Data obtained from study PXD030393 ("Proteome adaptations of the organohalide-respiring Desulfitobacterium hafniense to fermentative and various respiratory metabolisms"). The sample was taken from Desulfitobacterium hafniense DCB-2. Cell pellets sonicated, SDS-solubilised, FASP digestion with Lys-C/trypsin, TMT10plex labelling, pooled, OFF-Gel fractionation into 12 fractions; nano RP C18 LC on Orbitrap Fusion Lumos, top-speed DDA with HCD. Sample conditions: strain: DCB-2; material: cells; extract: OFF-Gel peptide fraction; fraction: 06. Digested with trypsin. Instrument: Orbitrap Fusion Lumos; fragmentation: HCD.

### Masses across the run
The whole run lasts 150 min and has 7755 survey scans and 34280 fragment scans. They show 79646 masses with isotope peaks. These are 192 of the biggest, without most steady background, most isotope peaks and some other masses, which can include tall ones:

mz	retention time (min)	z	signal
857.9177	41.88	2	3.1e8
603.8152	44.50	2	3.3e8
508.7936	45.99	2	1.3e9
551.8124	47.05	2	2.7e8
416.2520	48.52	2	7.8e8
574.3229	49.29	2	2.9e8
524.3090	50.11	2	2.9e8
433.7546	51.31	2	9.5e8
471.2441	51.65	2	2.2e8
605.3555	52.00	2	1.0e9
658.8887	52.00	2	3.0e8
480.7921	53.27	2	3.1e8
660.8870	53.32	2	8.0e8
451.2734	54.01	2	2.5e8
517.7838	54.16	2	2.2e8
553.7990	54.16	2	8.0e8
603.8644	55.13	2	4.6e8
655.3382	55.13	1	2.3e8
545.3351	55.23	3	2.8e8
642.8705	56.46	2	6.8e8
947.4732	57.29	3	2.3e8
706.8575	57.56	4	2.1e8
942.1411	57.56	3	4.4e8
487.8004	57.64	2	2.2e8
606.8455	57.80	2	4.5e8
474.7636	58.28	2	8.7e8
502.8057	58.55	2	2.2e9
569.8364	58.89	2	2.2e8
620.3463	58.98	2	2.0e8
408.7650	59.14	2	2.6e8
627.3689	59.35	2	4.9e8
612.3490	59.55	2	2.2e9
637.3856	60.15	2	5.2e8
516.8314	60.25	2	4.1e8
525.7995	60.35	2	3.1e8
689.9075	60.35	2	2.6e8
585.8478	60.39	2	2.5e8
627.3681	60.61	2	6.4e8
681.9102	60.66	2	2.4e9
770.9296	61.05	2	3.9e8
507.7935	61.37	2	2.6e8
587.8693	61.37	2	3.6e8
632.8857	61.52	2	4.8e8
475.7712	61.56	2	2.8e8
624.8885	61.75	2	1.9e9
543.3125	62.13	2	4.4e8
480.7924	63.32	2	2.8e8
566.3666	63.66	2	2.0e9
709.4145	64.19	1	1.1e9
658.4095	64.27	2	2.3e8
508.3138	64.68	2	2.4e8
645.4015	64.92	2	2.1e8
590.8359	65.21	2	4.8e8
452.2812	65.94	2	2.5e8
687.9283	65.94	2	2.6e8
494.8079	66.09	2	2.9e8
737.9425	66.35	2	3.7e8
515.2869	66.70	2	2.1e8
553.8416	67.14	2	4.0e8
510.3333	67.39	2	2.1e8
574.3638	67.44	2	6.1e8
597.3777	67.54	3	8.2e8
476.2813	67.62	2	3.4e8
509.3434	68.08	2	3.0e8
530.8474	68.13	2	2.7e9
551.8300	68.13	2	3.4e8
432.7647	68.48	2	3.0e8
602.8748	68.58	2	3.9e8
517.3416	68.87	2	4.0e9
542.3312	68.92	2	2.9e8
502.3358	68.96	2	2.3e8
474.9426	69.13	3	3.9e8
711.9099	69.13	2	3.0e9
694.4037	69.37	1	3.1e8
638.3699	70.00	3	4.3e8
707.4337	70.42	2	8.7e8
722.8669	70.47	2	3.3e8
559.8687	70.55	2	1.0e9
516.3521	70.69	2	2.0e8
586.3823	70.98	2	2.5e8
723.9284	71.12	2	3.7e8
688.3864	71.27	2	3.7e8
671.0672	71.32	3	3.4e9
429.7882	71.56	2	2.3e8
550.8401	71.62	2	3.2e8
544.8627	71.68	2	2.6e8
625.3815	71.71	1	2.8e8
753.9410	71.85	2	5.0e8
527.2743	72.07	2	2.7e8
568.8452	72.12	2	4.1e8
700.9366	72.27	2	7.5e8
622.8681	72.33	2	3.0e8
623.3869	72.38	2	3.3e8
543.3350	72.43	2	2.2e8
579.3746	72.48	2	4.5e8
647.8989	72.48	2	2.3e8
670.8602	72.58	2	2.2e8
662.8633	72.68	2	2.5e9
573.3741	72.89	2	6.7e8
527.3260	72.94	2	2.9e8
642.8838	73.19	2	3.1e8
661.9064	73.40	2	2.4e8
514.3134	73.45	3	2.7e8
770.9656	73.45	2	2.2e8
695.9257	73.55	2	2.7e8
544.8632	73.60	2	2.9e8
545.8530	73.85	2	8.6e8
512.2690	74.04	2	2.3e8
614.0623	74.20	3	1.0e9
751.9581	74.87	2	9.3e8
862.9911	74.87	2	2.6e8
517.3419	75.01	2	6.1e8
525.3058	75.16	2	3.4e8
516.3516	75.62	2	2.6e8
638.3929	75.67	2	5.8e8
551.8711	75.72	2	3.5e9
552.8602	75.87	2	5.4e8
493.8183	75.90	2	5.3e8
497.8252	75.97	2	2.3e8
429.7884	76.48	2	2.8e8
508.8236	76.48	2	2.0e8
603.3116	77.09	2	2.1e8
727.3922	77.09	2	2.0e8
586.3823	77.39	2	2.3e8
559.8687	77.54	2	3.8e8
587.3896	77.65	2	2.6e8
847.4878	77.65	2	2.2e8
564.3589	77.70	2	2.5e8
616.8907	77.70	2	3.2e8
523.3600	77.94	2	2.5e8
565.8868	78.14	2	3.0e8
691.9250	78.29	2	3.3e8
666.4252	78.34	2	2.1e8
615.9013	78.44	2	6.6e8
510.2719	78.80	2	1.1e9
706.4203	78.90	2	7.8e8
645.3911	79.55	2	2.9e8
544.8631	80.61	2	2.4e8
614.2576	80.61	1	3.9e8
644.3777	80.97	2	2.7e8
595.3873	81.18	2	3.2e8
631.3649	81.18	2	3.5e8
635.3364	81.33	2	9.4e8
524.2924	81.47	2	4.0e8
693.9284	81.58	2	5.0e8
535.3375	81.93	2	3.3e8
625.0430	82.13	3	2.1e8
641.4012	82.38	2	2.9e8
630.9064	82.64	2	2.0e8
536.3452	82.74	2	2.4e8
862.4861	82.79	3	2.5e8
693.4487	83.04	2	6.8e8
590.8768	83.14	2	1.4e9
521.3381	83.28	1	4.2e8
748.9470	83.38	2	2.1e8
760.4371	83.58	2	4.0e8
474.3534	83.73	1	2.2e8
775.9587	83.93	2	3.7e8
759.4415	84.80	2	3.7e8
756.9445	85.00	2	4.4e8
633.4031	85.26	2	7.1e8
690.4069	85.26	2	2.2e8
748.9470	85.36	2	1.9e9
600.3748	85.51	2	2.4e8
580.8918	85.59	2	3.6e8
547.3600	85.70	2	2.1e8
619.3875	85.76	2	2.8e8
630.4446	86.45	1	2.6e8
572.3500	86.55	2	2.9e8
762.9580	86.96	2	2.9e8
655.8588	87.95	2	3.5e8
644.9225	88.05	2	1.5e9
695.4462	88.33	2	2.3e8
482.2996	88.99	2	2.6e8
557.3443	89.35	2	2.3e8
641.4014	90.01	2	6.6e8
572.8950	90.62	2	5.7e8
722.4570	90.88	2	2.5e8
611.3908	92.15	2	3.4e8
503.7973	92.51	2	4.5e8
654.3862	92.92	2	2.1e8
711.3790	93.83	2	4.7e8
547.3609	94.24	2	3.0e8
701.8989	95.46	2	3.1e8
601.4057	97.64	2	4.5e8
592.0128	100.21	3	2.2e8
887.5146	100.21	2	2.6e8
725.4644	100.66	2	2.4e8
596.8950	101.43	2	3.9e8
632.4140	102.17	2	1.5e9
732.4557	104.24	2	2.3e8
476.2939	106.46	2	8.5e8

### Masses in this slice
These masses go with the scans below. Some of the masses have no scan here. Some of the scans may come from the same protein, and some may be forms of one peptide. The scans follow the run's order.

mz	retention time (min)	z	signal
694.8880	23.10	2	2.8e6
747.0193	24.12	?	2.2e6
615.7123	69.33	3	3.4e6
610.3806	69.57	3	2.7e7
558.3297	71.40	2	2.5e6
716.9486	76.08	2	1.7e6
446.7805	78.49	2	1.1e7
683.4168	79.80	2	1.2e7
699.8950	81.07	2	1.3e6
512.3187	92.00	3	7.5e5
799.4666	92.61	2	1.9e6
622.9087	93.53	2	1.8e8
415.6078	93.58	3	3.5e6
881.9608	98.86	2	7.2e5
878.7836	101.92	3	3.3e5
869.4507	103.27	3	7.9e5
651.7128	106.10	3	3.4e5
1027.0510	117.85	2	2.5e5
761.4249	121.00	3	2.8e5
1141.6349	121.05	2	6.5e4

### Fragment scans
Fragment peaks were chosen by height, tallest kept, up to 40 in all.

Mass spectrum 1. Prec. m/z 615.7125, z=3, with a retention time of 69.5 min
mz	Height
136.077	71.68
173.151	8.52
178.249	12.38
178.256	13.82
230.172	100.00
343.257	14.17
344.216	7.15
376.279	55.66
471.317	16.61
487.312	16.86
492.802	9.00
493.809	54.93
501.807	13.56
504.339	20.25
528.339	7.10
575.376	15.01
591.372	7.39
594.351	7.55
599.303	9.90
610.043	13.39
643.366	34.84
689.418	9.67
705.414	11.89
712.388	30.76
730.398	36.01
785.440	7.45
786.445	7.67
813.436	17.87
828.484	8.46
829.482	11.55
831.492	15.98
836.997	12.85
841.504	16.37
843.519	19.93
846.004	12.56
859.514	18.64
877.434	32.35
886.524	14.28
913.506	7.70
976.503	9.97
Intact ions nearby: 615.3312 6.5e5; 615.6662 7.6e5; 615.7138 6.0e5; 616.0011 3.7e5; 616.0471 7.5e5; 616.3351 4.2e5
ID: (tmt)-NLGK(tmt)DP(ox)EIQK(tmt), probability 40%
From: [methyl-Co(III) glycine betaine-specific corrinoid protein]--tetrahydrofolate methyltransferase (mtgA, Q24SP6), if the peptide is right
Annotated peaks: tag ion (230.172), b1 (344.216), y1 (376.279), y2-NH3 (487.312), b5++ (493.809), y2 (504.339), int. GK(tmt)DP(ox) (643.366), y5-H2O (841.504), y5 (859.514)

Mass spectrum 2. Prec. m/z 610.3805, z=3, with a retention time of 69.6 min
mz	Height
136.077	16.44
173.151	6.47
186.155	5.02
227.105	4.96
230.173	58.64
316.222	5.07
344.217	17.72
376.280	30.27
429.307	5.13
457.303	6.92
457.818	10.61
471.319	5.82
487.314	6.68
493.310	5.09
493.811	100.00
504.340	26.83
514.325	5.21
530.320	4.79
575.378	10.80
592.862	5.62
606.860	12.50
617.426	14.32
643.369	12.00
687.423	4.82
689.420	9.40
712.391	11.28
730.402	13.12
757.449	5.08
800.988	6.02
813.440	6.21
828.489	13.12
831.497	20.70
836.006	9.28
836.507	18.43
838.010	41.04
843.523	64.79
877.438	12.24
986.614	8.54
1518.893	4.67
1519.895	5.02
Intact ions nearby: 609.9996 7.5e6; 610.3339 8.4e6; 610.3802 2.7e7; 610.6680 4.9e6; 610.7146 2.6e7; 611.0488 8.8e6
ID: (tmt)-NLGK(tmt)DPEIQK(tmt), probability 99%
From: [methyl-Co(III) glycine betaine-specific corrinoid protein]--tetrahydrofolate methyltransferase (mtgA, Q24SP6)
Annotated peaks: int. PE (227.105), tag ion (230.173), a1 (316.222), b1 (344.217), y1 (376.280), a2 (429.307), b2 (457.303), y2-NH3 (487.314), b5++ (493.811), y2 (504.340), b3 (514.325), int. GK(tmt)D (530.320), b7++ (606.860), y3 (617.426), y5 (843.523), b5 (986.614)
Probably mixed in: (tmt)-LQGDSM(ox)VYNAQK(tmt) (3+, m/z 610.00): b2 (471.319), y3 (575.378), b4 (643.369), y4 (689.420), b5 (730.402), b6 (877.438)

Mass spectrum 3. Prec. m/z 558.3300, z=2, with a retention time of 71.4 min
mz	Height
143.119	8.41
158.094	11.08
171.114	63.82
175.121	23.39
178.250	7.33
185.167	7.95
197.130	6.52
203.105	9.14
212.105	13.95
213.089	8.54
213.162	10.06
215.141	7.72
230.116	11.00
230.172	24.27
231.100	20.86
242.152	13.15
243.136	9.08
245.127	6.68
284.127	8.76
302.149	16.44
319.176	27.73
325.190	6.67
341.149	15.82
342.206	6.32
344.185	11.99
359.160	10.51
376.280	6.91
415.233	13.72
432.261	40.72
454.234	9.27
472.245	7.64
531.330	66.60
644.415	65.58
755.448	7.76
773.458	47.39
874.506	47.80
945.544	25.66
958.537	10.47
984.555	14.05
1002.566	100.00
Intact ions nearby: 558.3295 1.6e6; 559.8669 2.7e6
ID: IGATEIVIGSR, probability 99%
From: UspA domain protein (Dhaf_4616, B8FXL6)
Annotated peaks: a2 (143.119), y1-NH3 (158.094), b2 (171.114), y1 (175.121), int. IV-CO (185.167), int. TE-CO (203.105), int. GAT-H2O (212.105), int. TE-H2O (213.089), int. IV (213.162), int. EI-CO (215.141), int. GAT (230.116), int. TE (231.100), b3 (242.152), int. EI (243.136), y2-NH3 (245.127), y3-NH3 (302.149), y3 (319.176), b4-H2O (325.190), int. EIV (342.206), int. TEI (344.185), int. GATE (359.160), y4-NH3 (415.233), y4 (432.261), b5-H2O (454.234), b5 (472.245), y5 (531.330), y6 (644.415), y7-H2O (755.448), y7 (773.458), y8 (874.506), y9 (945.544), y10-H2O (984.555), y10 (1002.566)

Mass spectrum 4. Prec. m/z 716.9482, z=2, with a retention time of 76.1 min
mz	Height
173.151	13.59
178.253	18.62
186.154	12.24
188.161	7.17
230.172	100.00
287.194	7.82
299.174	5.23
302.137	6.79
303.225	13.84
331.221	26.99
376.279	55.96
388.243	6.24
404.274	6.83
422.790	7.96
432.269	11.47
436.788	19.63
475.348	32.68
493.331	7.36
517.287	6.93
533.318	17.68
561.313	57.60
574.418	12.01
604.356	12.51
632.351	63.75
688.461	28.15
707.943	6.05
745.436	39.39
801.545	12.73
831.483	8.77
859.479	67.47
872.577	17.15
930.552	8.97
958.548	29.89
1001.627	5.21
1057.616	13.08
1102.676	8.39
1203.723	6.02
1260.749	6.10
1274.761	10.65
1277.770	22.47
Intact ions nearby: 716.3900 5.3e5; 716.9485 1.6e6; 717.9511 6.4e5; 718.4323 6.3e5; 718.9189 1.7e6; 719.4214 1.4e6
ID: (tmt)-TTEAINVVK(tmt), probability 99%
From: [methyl-Co(III) glycine betaine-specific corrinoid protein]--tetrahydrofolate methyltransferase (mtgA, Q24SP6)
Annotated peaks: tag ion (230.172), int. AIN (299.174), int. TEA (302.137), a1 (303.225), b1 (331.221), y1 (376.279), a2 (404.274), b2 (432.269), y2 (475.348), a3 (533.318), b3 (561.313), y3 (574.418), a4 (604.356), b4 (632.351), y4 (688.461), p-H2O++ (707.943), b5 (745.436), y5 (801.545), a6 (831.483), b6 (859.479), y6 (872.577), a7 (930.552), b7 (958.548), y7 (1001.627), b8 (1057.616), y8 (1102.676)

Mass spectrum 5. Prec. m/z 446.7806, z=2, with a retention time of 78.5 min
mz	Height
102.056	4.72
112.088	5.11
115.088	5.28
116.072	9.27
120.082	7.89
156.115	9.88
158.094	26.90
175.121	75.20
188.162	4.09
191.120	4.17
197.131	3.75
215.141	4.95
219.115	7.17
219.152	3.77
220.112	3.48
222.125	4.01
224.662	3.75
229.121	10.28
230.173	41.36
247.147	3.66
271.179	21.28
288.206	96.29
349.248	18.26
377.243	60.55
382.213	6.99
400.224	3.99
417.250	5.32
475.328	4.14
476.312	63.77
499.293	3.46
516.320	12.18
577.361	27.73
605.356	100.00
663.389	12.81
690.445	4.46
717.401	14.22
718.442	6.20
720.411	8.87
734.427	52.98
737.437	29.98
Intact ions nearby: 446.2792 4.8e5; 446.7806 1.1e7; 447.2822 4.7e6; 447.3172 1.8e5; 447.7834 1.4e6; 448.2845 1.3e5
ID: not identified

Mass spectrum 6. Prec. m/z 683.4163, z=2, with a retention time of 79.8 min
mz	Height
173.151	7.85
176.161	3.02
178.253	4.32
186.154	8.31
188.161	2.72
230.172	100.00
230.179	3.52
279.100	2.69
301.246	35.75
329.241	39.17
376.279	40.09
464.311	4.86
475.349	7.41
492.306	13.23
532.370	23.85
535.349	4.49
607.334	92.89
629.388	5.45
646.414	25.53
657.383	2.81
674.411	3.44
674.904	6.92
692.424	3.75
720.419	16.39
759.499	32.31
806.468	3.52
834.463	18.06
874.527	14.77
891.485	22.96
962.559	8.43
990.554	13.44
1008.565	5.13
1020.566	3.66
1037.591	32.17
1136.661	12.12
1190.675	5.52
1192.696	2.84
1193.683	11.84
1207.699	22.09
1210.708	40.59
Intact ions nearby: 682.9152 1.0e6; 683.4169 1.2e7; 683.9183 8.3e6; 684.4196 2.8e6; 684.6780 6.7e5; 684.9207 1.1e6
ID: (tmt)-VYDINGVK(tmt), probability 99%
From: [methyl-Co(III) glycine betaine-specific corrinoid protein]--tetrahydrofolate methyltransferase (mtgA, Q24SP6)
Annotated peaks: tag ion (230.172), int. YD (279.100), a1 (301.246), b1 (329.241), y1 (376.279), a2 (464.311), y2 (475.349), b2 (492.306), y3 (532.370), b3 (607.334), y4-NH3 (629.388), y4 (646.414), p-H2O++ (674.411), p-NH3++ (674.904), a4 (692.424), b4 (720.419), y5 (759.499), a5 (806.468), b5 (834.463), y6 (874.527), b6 (891.485), a7 (962.559), b7 (990.554), y7-NH3 (1020.566), y7 (1037.591)

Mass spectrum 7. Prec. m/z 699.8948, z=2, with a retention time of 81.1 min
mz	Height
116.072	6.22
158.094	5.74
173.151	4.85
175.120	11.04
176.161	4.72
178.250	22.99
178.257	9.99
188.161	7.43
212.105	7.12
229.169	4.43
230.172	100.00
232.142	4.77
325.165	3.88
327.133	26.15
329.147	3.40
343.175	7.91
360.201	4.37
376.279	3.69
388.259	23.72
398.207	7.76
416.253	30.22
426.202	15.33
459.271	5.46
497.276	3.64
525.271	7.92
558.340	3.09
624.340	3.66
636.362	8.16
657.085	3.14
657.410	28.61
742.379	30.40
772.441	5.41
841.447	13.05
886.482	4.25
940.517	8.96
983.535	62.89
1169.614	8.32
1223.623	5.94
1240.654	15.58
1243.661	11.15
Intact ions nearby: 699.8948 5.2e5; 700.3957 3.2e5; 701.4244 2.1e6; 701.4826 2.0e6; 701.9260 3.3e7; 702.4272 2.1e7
ID: (tmt)-WPNDVVVQGR, probability 99%
From: Bifunctional ligase/repressor BirA (birA, B8FZE4)
Annotated peaks: y1-NH3 (158.094), y1 (175.120), int. PN (212.105), tag ion (230.172), y2 (232.142), int. PND (327.133), int. NDV (329.147), y3-NH3 (343.175), y3 (360.201), a1 (388.259), b1 (416.253), int. PNDV (426.202), y4 (459.271), int. PNDVV (525.271), y5 (558.340), int. PNDVVV (624.340), y6 (657.410), b4 (742.379), y7 (772.441), b5 (841.447), y8 (886.482), b6 (940.517), y9 (983.535)

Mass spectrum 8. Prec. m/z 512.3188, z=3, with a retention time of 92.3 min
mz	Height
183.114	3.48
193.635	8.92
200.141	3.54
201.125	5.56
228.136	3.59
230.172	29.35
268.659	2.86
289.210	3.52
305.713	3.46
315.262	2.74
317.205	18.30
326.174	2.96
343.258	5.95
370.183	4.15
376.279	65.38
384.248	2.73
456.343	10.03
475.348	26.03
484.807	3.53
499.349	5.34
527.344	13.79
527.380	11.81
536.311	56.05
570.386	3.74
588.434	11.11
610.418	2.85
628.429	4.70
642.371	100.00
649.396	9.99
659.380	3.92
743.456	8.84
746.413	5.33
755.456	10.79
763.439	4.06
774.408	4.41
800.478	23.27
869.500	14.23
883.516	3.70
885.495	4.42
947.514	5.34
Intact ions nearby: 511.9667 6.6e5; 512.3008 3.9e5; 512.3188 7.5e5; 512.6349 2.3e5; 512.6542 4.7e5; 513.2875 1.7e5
ID: (tmt)-LLATDGM(ox)LVK(tmt), probability 99%
From: Arsenate reductase and related (Dhaf_2269, B8FST9)
Annotated peaks: tag ion (230.172), a1 (315.262), b1 (343.258), y1 (376.279), b2 (456.343), y2 (475.348), b3 (527.380), y3 (588.434), b4-H2O (610.418), b4 (628.429), b5 (743.456), b6 (800.478), b7-CH4SO (883.516), b7 (947.514)

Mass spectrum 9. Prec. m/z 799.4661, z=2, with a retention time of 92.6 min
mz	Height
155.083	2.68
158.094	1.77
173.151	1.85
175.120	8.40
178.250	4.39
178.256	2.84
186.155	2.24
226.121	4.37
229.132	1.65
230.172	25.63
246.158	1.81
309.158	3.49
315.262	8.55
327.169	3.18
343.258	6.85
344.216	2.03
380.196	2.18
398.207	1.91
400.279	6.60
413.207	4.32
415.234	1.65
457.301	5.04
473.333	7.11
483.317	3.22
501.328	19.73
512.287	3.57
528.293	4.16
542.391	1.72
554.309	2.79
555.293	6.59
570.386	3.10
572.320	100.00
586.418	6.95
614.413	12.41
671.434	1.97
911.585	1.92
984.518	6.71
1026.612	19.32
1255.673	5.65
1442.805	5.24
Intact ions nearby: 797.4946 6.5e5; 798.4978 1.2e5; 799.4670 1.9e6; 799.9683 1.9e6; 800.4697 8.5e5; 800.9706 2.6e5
ID: (tmt)-IGTLPSLDPGATAR, probability 99%
From: Uncharacterized protein (Dhaf_2784, B8FX89)
Annotated peaks: int. PG (155.083), y1-NH3 (158.094), y1 (175.120), int. PGA (226.121), y2-NH3 (229.132), tag ion (230.172), y2 (246.158), a1 (315.262), int. PGAT (327.169), b1 (343.258), int. PGATA (398.207), b2 (400.279), int. PSLD (413.207), a3 (473.333), b3-H2O (483.317), b3 (501.328), y6-H2O (554.309), y6-NH3 (555.293), y6 (572.320), a4 (586.418), b4 (614.413), b7 (911.585), y10 (984.518), b8 (1026.612), y13 (1255.673)

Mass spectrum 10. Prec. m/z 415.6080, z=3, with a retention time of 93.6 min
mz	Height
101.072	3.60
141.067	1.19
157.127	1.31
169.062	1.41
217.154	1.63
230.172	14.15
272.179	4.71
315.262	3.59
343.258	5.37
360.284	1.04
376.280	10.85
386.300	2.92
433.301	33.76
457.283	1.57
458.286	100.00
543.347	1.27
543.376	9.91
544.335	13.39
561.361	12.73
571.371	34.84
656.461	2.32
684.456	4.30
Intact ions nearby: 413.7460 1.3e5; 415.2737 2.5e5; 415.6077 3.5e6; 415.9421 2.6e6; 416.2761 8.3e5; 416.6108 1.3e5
ID: (tmt)-IDLLQGK(tmt), probability 98%
From: [methyl-Co(III) glycine betaine-specific corrinoid protein]--tetrahydrofolate methyltransferase (mtgA, Q24SP6)
Annotated peaks: immonium Q (101.072), y2++ (217.154), tag ion (230.172), a1 (315.262), b1 (343.258), y1 (376.280), y2 (433.301), b2 (458.286), y3-H2O (543.347), a3 (543.376), y3-NH3 (544.335), y3 (561.361), b3 (571.371), a4 (656.461), b4 (684.456)

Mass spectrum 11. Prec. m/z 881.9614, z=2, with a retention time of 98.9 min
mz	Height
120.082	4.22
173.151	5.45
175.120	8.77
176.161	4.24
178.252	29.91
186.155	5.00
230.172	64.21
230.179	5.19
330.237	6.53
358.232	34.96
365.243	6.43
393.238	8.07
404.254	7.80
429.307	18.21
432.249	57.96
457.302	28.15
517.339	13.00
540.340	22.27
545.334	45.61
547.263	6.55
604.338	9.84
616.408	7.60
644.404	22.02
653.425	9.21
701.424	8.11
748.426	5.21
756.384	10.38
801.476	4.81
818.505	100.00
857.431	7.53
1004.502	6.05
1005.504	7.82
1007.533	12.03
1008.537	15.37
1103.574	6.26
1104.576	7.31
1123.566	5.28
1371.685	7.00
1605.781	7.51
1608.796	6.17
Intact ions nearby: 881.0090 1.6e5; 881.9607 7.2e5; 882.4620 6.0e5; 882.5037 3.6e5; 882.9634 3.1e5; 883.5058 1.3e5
ID: (tmt)-YTFDTFVIGNSNR, probability 90%
From: Chromosomal replication initiator protein DnaA (dnaA, B8FXW6)
Annotated peaks: immonium F (120.082), y1 (175.120), tag ion (230.172), a1 (365.243), b1 (393.238), y5 (547.263), b4 (756.384), b5 (857.431), b6 (1004.502), y9 (1007.533), b7 (1103.574), b7 isotope (1104.576)

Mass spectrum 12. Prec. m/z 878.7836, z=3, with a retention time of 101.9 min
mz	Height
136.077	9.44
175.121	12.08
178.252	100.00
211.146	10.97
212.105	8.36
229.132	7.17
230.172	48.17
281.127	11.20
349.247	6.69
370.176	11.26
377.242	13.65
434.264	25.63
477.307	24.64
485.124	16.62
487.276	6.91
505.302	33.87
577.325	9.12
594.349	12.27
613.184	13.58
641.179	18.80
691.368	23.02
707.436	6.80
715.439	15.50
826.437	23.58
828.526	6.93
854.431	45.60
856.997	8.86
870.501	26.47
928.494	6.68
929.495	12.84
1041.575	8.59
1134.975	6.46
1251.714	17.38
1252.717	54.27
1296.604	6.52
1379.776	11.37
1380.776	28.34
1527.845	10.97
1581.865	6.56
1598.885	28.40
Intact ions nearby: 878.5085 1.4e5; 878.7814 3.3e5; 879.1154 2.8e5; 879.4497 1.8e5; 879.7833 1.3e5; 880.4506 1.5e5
ID: (tmt)-EQFGYPGGC(cam)APSNAVYLW(diox)K(tmt), probability 40%
From: [methyl-Co(III) glycine betaine-specific corrinoid protein]--tetrahydrofolate methyltransferase (mtgA, Q24SP6), if the peptide is right
Annotated peaks: immonium Y (136.077), tag ion (230.172), b2 (487.276), y2-NH3 (577.325), y2 (594.349), b4 (691.368), y3 (707.436), a5 (826.437), b5 (854.431), y4 (870.501), b10 (1296.604)

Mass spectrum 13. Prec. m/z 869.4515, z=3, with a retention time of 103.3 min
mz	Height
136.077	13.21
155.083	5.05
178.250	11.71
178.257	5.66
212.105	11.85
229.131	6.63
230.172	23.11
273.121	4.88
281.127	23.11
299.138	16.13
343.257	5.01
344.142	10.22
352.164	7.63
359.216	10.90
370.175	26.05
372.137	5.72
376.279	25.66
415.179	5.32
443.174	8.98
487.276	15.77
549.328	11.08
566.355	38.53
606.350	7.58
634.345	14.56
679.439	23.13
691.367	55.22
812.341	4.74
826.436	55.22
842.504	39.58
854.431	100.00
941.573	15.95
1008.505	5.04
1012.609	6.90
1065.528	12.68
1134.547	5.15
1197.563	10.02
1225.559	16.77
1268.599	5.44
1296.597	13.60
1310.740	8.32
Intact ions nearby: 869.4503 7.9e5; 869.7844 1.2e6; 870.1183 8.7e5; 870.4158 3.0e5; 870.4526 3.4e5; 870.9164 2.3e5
ID: (tmt)-EQFGYPGGC(cam)APSNAVYLW(kyn)K(tmt), probability 90%
From: [methyl-Co(III) glycine betaine-specific corrinoid protein]--tetrahydrofolate methyltransferase (mtgA, Q24SP6)
Annotated peaks: immonium Y (136.077), int. PG (155.083), int. PGG (212.105), tag ion (230.172), int. SNA (273.121), int. PSN-H2O (281.127), int. PSN (299.138), b1 (359.216), int. APSN (370.175), int. PGGC(cam) (372.137), y1 (376.279), int. PGGC(cam)A (443.174), b2 (487.276), y2-NH3 (549.328), y2 (566.355), a3 (606.350), b3 (634.345), y3 (679.439), b4 (691.367), a5 (826.436), y4 (842.504), b5 (854.431), y5 (941.573), b7 (1008.505), y6 (1012.609), b8 (1065.528), a9 (1197.563), b9 (1225.559), a10 (1268.599), b10 (1296.597), y9 (1310.740)

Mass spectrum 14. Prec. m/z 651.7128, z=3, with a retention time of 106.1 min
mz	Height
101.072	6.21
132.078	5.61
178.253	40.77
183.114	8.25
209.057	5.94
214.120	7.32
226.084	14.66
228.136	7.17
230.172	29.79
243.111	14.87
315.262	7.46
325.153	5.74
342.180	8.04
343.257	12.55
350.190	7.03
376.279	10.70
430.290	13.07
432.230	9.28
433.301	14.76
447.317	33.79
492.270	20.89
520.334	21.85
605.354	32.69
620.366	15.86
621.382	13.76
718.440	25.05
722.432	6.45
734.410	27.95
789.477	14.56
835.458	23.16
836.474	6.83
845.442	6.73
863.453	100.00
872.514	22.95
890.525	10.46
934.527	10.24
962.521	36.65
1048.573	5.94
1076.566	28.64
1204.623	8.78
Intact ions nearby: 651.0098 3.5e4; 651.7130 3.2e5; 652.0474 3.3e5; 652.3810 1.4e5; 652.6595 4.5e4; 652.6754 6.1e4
ID: (tmt)-FDLIATVQNTTSGK(tmt), probability 99%
From: Uncharacterized protein (Dhaf_2784, B8FX89)
Annotated peaks: immonium Q (101.072), tag ion (230.172), int. VQN (342.180), y1 (376.279), y2 (433.301), b2 (492.270), y3 (520.334), b3 (605.354), y4 (621.382), b4 (718.440), y5 (722.432), b5 (789.477), y6 (836.474), b6-H2O (872.514), b6 (890.525)

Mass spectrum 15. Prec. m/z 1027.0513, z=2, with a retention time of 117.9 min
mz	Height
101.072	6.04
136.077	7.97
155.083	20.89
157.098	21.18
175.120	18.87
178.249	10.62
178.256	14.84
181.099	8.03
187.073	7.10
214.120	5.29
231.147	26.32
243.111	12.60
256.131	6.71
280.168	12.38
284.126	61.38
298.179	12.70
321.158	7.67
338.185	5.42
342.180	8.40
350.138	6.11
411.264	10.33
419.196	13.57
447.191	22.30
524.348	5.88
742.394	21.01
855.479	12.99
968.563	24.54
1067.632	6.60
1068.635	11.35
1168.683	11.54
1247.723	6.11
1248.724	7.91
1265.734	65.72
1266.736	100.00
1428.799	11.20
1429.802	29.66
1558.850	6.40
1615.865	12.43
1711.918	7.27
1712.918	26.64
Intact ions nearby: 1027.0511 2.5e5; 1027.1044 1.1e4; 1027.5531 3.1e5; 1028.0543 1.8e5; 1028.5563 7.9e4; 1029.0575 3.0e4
ID: VGGQPGEYPTVLIGSIFYR, probability 99%
From: [methyl-Co(III) glycine betaine-specific corrinoid protein]--tetrahydrofolate methyltransferase (mtgA, Q24SP6)
Annotated peaks: immonium Q (101.072), immonium Y (136.077), b2 (157.098), y1 (175.120), b3 (214.120), int. GGQ (243.111), int. PTV-H2O (280.168), int. PGE (284.126), int. PTV (298.179), y2-NH3 (321.158), y2 (338.185), b4 (342.180), int. GEY (350.138), int. PTVL (411.264), int. PGEY (447.191), int. PTVLI (524.348), y6 (742.394), y7 (855.479), y8 (968.563), y9 (1067.632), y10 (1168.683), y11-H2O (1247.723), y11-H2O isotope (1248.724), y11 (1265.734), y11 isotope (1266.736), y12 (1428.799), y15 (1711.918)

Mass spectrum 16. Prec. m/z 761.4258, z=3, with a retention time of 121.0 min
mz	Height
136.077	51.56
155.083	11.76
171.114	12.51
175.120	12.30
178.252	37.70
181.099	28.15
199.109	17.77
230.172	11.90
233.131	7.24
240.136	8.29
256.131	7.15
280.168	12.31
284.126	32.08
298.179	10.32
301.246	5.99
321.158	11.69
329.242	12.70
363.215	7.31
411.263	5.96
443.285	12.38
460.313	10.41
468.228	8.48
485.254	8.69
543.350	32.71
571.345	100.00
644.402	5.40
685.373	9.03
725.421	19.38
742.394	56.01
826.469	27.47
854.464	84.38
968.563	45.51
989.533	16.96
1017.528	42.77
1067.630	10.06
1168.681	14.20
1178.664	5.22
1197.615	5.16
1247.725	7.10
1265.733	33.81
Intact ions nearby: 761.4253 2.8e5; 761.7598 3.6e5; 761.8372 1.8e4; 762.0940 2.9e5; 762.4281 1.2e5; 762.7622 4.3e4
Relative to scan 15, the neutral mass is about 229.17 Da heavier. The peaks in common include that scan's y1, y6, y8, y9, y10 and y11. Moved by the same mass: that scan's b3 to 443.285, b4 to 571.345.
ID: (tmt)-VGGQPGEYPTVLIGSIFYR, probability 99%
From: [methyl-Co(III) glycine betaine-specific corrinoid protein]--tetrahydrofolate methyltransferase (mtgA, Q24SP6)
Annotated peaks: immonium Y (136.077), int. PG (155.083), int. IG (171.114), y1 (175.120), int. PT-H2O (181.099), int. PT (199.109), tag ion (230.172), int. PTV-H2O (280.168), int. PGE (284.126), int. PTV (298.179), a1 (301.246), y2-NH3 (321.158), b1 (329.242), int. PTVL (411.263), b3 (443.285), y3-NH3 (468.228), y3 (485.254), a4 (543.350), b4 (571.345), y5 (685.373), b6 (725.421), y6 (742.394), a7 (826.469), b7 (854.464), y8 (968.563), a8 (989.533), b8 (1017.528), y9 (1067.630), y10 (1168.681), b10-H2O (1197.615), y11-H2O (1247.725), y11 (1265.733)

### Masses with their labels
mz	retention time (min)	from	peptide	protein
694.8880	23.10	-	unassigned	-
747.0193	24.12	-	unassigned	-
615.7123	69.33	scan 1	(tmt)-NLGK(tmt)DP(ox)EIQK(tmt) (only a guess)	mtgA, if the peptide is right
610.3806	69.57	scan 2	(tmt)-NLGK(tmt)DPEIQK(tmt)	mtgA
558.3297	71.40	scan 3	IGATEIVIGSR	UspA domain protein (B8FXL6)
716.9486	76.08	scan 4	(tmt)-TTEAINVVK(tmt)	mtgA
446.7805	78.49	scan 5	unassigned	-
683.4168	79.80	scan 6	(tmt)-VYDINGVK(tmt)	mtgA
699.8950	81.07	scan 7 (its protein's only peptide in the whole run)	(tmt)-WPNDVVVQGR	birA (rests on one peptide)
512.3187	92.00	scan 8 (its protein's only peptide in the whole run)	(tmt)-LLATDGM(ox)LVK(tmt)	Arsenate reductase and related (B8FST9) (rests on one peptide)
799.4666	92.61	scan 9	(tmt)-IGTLPSLDPGATAR	Uncharacterized protein (B8FX89)
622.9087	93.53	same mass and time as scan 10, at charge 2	(tmt)-IDLLQGK(tmt)	mtgA
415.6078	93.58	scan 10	(tmt)-IDLLQGK(tmt)	mtgA
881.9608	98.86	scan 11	(tmt)-YTFDTFVIGNSNR	dnaA
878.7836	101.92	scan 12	(tmt)-EQFGYPGGC(cam)APSNAVYLW(diox)K(tmt) (only a guess)	mtgA, if the peptide is right
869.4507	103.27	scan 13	(tmt)-EQFGYPGGC(cam)APSNAVYLW(kyn)K(tmt)	mtgA
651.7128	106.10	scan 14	(tmt)-FDLIATVQNTTSGK(tmt)	Uncharacterized protein (B8FX89)
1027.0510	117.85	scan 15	VGGQPGEYPTVLIGSIFYR	mtgA
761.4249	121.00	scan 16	(tmt)-VGGQPGEYPTVLIGSIFYR	mtgA
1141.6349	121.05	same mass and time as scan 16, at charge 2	(tmt)-VGGQPGEYPTVLIGSIFYR	mtgA

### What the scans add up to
- Scans 2, 4, 6, 10, 13, 15 and 16: 6 peptides of [methyl-Co(III) glycine betaine-specific corrinoid protein]--tetrahydrofolate methyltransferase (mtgA, Q24SP6). These scans cover residues 10-36, 115-124, 167-173 and 206-233 of its 306 residues. Scans 1 and 12 may belong here too.
- Scans 9 and 14: 2 peptides of Uncharacterized protein (Dhaf_2784, B8FX89). These scans cover residues 80-93 and 116-129 of its 188 residues.